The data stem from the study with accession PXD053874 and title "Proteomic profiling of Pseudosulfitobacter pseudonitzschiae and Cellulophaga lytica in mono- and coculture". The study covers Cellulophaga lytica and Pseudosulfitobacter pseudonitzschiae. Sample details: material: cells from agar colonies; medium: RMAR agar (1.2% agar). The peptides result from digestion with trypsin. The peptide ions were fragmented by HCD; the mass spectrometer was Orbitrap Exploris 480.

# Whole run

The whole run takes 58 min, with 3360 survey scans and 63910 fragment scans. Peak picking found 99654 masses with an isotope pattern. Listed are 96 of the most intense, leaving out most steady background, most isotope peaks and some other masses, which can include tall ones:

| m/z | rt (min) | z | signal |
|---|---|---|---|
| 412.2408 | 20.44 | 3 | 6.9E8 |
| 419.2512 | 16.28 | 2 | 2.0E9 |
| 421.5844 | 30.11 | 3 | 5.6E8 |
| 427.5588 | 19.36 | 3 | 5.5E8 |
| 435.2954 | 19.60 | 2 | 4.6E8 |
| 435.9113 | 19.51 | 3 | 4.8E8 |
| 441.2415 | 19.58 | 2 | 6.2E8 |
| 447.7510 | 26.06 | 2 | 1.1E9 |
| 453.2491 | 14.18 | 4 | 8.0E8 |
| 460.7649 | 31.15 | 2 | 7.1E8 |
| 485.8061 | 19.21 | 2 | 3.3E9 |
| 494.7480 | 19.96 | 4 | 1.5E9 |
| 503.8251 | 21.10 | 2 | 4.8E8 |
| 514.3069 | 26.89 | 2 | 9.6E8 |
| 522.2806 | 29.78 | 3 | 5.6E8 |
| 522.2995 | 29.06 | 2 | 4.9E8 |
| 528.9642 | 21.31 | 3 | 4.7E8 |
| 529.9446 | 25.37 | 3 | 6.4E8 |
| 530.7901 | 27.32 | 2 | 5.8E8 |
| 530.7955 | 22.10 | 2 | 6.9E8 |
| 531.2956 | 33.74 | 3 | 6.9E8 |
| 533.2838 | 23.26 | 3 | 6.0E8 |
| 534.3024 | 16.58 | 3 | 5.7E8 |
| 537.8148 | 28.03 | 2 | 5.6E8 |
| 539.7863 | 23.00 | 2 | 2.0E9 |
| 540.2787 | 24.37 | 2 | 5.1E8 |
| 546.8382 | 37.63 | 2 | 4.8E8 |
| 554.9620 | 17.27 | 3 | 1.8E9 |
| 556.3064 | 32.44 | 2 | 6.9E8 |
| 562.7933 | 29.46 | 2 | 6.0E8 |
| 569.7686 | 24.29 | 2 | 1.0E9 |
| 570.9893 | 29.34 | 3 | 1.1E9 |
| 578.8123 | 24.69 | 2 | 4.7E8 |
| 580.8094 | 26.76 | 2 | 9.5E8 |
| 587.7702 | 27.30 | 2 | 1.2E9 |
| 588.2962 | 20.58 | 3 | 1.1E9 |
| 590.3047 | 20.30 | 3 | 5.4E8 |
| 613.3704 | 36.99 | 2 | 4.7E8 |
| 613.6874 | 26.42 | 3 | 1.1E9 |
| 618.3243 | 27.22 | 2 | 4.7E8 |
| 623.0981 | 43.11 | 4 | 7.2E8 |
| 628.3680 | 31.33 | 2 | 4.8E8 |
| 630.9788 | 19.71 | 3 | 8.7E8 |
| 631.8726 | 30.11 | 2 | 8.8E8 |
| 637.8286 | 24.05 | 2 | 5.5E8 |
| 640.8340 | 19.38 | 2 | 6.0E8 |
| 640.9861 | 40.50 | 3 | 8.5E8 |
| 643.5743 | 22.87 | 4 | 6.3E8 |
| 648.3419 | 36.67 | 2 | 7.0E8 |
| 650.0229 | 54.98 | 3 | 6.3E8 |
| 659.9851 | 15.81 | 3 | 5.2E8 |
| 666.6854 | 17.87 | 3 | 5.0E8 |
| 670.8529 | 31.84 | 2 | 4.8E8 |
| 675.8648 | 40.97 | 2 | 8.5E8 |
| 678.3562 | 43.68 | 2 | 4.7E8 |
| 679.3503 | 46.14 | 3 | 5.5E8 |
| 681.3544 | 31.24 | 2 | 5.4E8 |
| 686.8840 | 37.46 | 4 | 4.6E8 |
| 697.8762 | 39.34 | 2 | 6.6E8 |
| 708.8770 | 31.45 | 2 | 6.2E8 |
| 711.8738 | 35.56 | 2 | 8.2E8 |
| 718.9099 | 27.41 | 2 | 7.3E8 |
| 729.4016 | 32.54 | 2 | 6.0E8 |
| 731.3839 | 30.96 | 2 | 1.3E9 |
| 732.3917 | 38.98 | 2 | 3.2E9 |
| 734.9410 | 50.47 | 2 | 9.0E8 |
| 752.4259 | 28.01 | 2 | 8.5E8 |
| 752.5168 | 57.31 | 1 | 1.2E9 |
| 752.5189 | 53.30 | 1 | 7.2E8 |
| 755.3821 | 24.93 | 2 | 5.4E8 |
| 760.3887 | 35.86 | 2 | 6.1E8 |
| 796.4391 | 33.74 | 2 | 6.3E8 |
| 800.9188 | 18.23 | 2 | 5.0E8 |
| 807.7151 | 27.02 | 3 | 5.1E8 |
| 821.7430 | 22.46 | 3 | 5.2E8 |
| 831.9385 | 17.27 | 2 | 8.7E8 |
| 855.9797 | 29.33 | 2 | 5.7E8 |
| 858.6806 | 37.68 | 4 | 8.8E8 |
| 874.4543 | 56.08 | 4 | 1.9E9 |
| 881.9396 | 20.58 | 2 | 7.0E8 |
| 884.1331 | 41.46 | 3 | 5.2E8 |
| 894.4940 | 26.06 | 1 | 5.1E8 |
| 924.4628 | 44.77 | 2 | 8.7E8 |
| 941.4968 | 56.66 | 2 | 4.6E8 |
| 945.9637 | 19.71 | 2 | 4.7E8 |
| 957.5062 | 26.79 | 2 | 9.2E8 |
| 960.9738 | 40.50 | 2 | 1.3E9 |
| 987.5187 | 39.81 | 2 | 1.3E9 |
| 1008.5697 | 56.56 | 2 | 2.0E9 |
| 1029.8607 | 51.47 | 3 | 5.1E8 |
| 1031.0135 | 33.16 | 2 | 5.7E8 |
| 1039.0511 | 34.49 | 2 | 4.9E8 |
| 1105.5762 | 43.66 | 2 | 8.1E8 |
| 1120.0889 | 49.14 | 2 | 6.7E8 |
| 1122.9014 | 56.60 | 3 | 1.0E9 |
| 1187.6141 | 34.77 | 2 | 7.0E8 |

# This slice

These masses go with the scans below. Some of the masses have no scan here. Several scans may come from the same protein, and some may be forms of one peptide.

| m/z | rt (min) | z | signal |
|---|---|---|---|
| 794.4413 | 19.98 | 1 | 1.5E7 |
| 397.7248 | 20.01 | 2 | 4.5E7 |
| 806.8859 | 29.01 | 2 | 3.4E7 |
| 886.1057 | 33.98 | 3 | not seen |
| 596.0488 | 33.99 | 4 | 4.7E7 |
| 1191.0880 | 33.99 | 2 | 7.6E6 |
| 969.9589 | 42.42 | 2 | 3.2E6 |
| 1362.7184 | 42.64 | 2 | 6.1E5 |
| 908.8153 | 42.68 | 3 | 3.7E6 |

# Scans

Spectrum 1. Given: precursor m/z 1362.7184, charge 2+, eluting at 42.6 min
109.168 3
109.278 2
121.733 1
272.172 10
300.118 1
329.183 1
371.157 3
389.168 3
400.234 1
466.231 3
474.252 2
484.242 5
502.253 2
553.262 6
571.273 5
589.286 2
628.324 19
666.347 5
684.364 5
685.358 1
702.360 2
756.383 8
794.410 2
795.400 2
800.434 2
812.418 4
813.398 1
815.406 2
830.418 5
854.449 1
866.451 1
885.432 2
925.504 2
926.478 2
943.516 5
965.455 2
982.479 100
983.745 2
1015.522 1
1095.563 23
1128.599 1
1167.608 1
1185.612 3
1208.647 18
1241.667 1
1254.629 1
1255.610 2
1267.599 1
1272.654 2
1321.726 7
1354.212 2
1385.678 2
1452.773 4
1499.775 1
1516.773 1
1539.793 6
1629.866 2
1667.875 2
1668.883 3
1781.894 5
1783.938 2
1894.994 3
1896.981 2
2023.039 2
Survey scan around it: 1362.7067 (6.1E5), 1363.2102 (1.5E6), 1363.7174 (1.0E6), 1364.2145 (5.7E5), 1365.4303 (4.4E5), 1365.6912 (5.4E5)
Suggested sequence: ATESISLQINQSMILLPEQPMQPR
Probability: 0.90
Fragment matches: 982.479 y8 | 1095.563 y9 | 628.324 y5 | 1208.647 y10 | 272.172 y2 | 756.383 y6 | 1321.726 y11 | 1539.793 y13 | 1781.894 y15 | 484.242 b5-H2O | 571.273 b6-H2O | 943.516 b9 | 830.418 b8 | 684.364 b7-H2O | 812.418 b8-H2O | 1452.773 y12 | 371.157 b4-H2O | 389.168 b4 | 1894.994 y16 | 1185.612 b11 | 1668.883 y14 M+1 | 885.432 y7 | 925.504 b9-H2O | 1667.875 y14 | 589.286 b6 | 702.360 b7 | 1272.654 b12 | 1629.866 b15 | 1385.678 b13-H2O | 1255.610 b12-NH3 | 965.455 y8-NH3 | 2023.039 y17 | 1354.212 prec-NH3 2+ | 502.253 b5 | 926.478 b9-NH3 | 1516.773 b14 | 329.183 int SLQ | 813.398 b8-NH3 | 400.234 y3 | 1167.608 b11-H2O | 1254.629 b12-H2O

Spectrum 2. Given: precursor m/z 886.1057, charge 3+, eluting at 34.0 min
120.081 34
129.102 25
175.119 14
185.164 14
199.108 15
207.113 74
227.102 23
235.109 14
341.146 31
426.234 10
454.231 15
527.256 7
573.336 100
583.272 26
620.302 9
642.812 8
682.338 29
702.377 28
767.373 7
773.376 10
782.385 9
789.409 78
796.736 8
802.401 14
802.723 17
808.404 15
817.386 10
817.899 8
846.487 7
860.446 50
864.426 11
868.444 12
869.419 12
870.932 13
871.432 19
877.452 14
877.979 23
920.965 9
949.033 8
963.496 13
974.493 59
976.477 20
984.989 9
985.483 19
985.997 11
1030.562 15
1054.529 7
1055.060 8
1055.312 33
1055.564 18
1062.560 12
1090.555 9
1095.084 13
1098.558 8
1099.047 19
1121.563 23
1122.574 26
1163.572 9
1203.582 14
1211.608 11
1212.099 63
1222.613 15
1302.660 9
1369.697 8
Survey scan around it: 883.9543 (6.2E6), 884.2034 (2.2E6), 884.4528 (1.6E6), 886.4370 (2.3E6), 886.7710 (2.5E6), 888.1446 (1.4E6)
Suggested sequence: SFPENIEVKQDFTFNASEPSTLR
Probability: 0.99
Fragment matches: 573.336 y5 | 789.409 y7 | 207.113 a2 | 974.493 y9 | 860.446 y8 | 120.081 imm. F | 341.146 int PEN | 682.338 int PENIEV | 702.377 y6 | 1122.574 y10 M+1 | 583.272 int PENIE | 1121.563 y10 | 227.102 int PE | 976.477 y17-NH3 2+ | 871.432 y15 2+ M+1 | 985.483 y17 2+ M+1 | 454.231 int PENI | 199.108 int PE-CO | 1222.613 y11 | 235.109 b2 | 175.119 y1 | 870.932 y15 2+ | 1211.608 y21 2+ | 817.386 b7 | 984.989 y17 2+ | 1369.697 y12 | 1098.558 y19 2+

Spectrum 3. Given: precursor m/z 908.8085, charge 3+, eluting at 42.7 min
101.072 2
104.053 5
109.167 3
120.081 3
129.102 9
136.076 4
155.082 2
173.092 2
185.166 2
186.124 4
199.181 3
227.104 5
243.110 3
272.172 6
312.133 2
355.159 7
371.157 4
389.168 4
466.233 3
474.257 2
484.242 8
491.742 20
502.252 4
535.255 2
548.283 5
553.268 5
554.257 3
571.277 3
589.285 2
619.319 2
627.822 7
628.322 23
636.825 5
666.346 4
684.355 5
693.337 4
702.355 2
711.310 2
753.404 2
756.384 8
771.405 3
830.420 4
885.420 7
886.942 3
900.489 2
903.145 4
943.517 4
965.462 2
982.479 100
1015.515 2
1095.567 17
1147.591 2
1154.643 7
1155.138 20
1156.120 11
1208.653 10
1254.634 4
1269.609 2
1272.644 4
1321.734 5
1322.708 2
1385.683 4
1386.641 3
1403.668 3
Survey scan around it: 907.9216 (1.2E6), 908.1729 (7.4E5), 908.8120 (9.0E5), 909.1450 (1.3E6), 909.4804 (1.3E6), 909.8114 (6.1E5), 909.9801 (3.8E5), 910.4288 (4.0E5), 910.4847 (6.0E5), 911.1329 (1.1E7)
Same neutral mass as scan 1, in a different charge state and at about the same time. The peaks in common include scan 1's y2, y5, y6, y7, y8, y9, y10 and y11.
Suggested sequence: ATESISLQINQSMILLPEQPMQPR
Probability: 0.99
Fragment matches: 982.479 y8 | 628.322 y5 | 491.742 y8 2+ | 1095.567 y9 | 1208.653 y10 | 484.242 b5-H2O | 756.384 y6 | 885.420 y7 | 355.159 int PEQ | 272.172 y2 | 227.104 int PE | 548.283 y9 2+ | 1321.734 y11 | 684.355 b7-H2O | 104.053 imm. M | 502.252 b5 | 371.157 b4-H2O | 389.168 b4 | 1385.683 b13-H2O | 830.420 b8 | 943.517 b9 | 1254.634 b12-H2O | 903.145 prec-NH3 3+ | 1272.644 b12 | 1386.641 b13-NH3 | 571.277 b6-H2O | 243.110 int NQ | 1403.668 b13 | 155.082 b2-H2O | 101.072 imm. Q | 474.257 a5 | 589.285 b6 | 965.462 y8-NH3 | 173.092 b2 | 711.310 int PEQPMQ

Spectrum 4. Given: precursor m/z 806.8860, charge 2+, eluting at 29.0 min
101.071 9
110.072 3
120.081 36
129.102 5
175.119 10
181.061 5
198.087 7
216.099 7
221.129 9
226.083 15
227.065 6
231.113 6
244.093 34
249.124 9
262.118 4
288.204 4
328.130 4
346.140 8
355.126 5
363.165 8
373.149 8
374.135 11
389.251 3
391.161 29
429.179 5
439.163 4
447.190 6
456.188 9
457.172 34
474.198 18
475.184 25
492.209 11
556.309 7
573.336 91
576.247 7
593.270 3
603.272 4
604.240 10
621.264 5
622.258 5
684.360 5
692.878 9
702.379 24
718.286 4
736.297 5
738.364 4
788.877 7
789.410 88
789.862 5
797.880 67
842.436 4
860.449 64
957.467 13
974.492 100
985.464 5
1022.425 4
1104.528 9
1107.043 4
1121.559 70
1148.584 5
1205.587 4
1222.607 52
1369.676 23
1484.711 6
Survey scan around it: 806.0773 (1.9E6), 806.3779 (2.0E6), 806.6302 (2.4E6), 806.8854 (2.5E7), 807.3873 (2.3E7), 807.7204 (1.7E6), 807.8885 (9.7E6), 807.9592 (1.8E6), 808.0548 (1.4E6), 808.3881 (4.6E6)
Compared with scan 2, this peptide measures about 1043.54 Da lighter. The peaks in common include that scan's y5, y6, y7, y8, y9, y10, y11 and y12.
Suggested sequence: QDFTFNASEPSTLR
Probability: 0.99
Fragment matches: 974.492 y9 | 573.336 y5 | 789.410 y7 | 1121.559 y10 | 797.880 prec-H2O 2+ | 860.449 y8 | 1222.607 y11 | 120.081 imm. F | 244.093 b2 | 391.161 b3 | 475.184 b4-NH3 | 702.379 y6 | 1369.676 y12 | 474.198 b4-H2O | 226.083 b2-H2O | 957.467 y9-NH3 | 492.209 b4 | 374.135 b3-NH3 | 175.119 y1 | 221.129 int FT-CO | 249.124 int FT | 1104.528 y10-NH3 | 101.071 a1 | 373.149 b3-H2O | 363.165 a3 | 216.099 a2 | 556.309 y5-NH3 | 1484.711 y13 | 231.113 int FT-H2O | 227.065 b2-NH3 | 621.264 b5-H2O | 736.297 b6-NH3 | 1205.587 y11-NH3 | 288.204 y2 | 1022.425 b9-H2O | 842.436 y8-H2O | 262.118 int FN | 389.251 y3

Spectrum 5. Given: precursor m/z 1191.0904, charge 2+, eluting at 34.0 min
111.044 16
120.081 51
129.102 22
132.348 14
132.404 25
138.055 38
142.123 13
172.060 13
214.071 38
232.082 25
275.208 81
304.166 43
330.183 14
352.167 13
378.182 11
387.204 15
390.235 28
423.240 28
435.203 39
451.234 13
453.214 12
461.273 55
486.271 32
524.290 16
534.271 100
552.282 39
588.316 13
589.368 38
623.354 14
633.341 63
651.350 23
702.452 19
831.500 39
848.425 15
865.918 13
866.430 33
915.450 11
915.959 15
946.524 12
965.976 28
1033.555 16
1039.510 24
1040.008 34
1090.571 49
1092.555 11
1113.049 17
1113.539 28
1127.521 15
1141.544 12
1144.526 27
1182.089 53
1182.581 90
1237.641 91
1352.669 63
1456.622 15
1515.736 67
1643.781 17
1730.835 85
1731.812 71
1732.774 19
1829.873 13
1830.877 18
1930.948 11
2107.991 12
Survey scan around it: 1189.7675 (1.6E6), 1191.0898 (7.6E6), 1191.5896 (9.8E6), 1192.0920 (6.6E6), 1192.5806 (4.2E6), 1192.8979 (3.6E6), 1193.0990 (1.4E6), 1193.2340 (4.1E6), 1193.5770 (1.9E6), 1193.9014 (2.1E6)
Suggested sequence: VGFFTVSQYDFGSDELKADKK
Probability: 0.99
Fragment matches: 534.271 b5-H2O | 1237.641 y11 | 1182.581 prec-NH3 2+ | 1730.835 y15 | 275.208 y2 | 1515.736 y13 | 633.341 b6-H2O | 1352.669 y12 | 461.273 y4 | 1182.089 prec-H2O 2+ | 120.081 imm. F | 1090.571 y10 | 304.166 b3 | 552.282 b5 | 831.500 y7 | 589.368 y5 | 1040.008 y18 2+ M+1 | 390.235 y3 | 423.240 a4 | 965.976 y17 2+ | 1144.526 b10 | 1039.510 y18 2+ | 651.350 b6 | 129.102 a2 | 702.452 y6 | 1113.049 y19 2+ | 1643.781 y14 | 524.290 a5 | 1033.555 y9 | 915.959 y16 2+ M+1 | 848.425 b8-H2O | 623.354 a6 | 451.234 b4 | 865.918 y15 2+ | 352.167 int GFF | 946.524 y8 | 1141.544 y20 2+ | 453.214 int GFFT | 915.450 y16 2+ | 1930.948 y17

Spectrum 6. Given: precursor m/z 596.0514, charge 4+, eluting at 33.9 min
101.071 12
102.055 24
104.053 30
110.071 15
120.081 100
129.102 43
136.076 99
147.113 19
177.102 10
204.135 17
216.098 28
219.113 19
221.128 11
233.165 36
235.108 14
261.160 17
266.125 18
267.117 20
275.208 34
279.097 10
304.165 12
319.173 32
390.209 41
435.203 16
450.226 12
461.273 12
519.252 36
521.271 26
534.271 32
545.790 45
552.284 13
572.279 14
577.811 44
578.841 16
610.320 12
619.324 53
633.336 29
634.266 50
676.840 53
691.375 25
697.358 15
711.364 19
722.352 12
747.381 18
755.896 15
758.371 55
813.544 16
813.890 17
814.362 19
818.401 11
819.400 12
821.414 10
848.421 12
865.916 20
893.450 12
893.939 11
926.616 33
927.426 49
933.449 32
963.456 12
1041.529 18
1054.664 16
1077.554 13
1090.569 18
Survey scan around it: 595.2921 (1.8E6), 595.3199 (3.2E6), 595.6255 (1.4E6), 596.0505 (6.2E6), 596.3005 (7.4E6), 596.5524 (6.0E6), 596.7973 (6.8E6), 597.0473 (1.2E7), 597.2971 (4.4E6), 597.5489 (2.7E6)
The same neutral mass as scan 5, at another charge and at about the same time. The peaks in common include that scan's b3, b5, y2, y4, y10 and y15 2+.
Suggested sequence: VGFFTVSQYDFGSDELKADKK
Probability: 0.99
Fragment matches: 120.081 imm. F | 136.076 imm. Y | 758.371 y13 2+ | 676.840 y12 2+ | 619.324 y11 2+ | 545.790 y10 2+ | 129.102 a2 | 275.208 y2 | 534.271 b5-H2O | 633.336 b6-H2O | 216.098 int SQ | 102.055 imm. E | 865.916 y15 2+ | 147.113 y1 | 1090.569 y10 | 813.890 y14-NH3 2+ | 552.284 b5 | 101.071 imm. Q | 304.165 b3 | 610.320 y11-H2O 2+ | 461.273 y4 | 279.097 int YD
Probably co-isolated: YMTDRFLPDKAIDALDEAGSR, 4+, precursor 596.80. Ions: 319.173 y3 | 390.209 y4 | 519.252 y5 | 818.401 y8

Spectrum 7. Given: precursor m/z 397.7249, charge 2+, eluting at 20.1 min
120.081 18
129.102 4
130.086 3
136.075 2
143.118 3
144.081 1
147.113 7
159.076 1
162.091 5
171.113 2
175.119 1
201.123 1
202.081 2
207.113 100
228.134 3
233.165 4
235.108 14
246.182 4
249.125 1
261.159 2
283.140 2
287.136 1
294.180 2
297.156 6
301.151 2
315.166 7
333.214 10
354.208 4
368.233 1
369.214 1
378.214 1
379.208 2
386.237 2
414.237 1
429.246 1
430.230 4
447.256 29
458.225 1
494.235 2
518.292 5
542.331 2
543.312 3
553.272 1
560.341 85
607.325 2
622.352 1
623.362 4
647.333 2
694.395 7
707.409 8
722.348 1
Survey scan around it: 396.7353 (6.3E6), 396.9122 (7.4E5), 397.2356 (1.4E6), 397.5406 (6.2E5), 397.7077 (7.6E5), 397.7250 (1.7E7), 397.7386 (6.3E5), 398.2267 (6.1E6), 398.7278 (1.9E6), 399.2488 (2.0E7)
Suggested sequence: SFINSVK
Probability: 0.99
Fragment matches: 207.113 a2 | 560.341 y5 | 447.256 y4 | 120.081 imm. F | 235.108 b2 | 333.214 y3 | 707.409 y6 | 147.113 y1 | 315.166 int INS | 297.156 int INS-H2O | 246.182 y2 | 233.165 int FI-CO | 430.230 y4-NH3 | 354.208 y6 2+ | 129.102 y1-H2O | 228.134 int IN | 543.312 y5-NH3 | 130.086 y1-NH3 | 542.331 y5-H2O | 301.151 int NSV | 261.159 int FI | 283.140 int NSV-H2O | 202.081 int NS | 414.237 int INSV | 429.246 y4-H2O

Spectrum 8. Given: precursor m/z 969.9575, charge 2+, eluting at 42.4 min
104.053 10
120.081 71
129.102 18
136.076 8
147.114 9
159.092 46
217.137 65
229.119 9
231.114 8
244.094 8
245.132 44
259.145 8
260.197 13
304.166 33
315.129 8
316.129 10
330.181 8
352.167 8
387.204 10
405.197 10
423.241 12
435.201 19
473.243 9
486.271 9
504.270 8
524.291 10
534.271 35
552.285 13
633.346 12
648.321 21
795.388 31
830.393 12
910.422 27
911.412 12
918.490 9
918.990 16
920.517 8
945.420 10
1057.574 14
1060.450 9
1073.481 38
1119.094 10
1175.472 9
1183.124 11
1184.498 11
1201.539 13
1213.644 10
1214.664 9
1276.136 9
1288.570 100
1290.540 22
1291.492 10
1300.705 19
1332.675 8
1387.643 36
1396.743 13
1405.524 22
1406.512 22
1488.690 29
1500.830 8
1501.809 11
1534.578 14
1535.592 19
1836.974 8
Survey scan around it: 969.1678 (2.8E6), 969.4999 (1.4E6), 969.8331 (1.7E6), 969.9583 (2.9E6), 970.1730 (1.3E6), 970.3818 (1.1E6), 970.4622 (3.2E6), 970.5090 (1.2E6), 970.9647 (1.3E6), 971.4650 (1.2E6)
Against scan 5, the neutral mass is about 442.27 Da lighter. Recurring here: scan 5's b3 and b5. Moved by the same mass: scan 5's y8 to 504.270 (y4 here), y10 to 648.321 (y6 here), y11 to 795.388 (y7 here), y12 to 910.422 (y8 here), y13 to 1073.481 (y9 here).
Suggested sequence: VGFFTVSQYDFGSDELK
Probability: 0.90
Fragment matches: 1288.570 y11 | 120.081 imm. F | 1073.481 y9 | 1387.643 y12 | 534.271 b5-H2O | 304.166 b3 | 795.388 y7 | 1488.690 y13 | 910.422 y8 | 648.321 y6 | 129.102 a2 | 1201.539 y10 | 260.197 y2 | 552.285 b5 | 633.346 b6-H2O | 911.412 y16-H2O 2+ | 524.291 a5 | 147.114 y1 | 352.167 int GFF | 504.270 y4 | 136.076 imm. Y
Probably co-isolated: MIIDAGASDVVYTASISGVHANFLGASLK, 3+, precursor 969.84. Ions: 245.132 b2 | 473.243 b4 | 920.517 y9 | 1057.574 y10 | 1300.705 y13 | 1500.830 y15

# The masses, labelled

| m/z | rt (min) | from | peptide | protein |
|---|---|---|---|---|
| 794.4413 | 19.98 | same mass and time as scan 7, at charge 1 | SFINSVK | Zinc-dependent metalloprotease (F0RAS4) |
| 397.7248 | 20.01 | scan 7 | SFINSVK | Zinc-dependent metalloprotease (F0RAS4) |
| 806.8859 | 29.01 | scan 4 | QDFTFNASEPSTLR | Zinc-dependent metalloprotease (F0RAS4) |
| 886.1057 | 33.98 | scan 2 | SFPENIEVKQDFTFNASEPSTLR | Zinc-dependent metalloprotease (F0RAS4) |
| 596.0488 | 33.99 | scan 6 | VGFFTVSQYDFGSDELKADKK | Zinc-dependent metalloprotease (F0RAS4) |
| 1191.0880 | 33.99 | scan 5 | VGFFTVSQYDFGSDELKADKK | Zinc-dependent metalloprotease (F0RAS4) |
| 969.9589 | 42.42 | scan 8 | VGFFTVSQYDFGSDELK | Zinc-dependent metalloprotease (F0RAS4) |
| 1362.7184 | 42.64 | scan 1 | ATESISLQINQSMILLPEQPMQPR | Zinc-dependent metalloprotease (F0RAS4) |
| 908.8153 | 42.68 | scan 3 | ATESISLQINQSMILLPEQPMQPR | Zinc-dependent metalloprotease (F0RAS4) |

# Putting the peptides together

- Scans 1, 2, 3, 4, 5, 6, 7 and 8: 6 peptides of Zinc-dependent metalloprotease (Celly_1656, F0RAS4). These scans cover residues 205-258 and 264-284 of its 818 residues.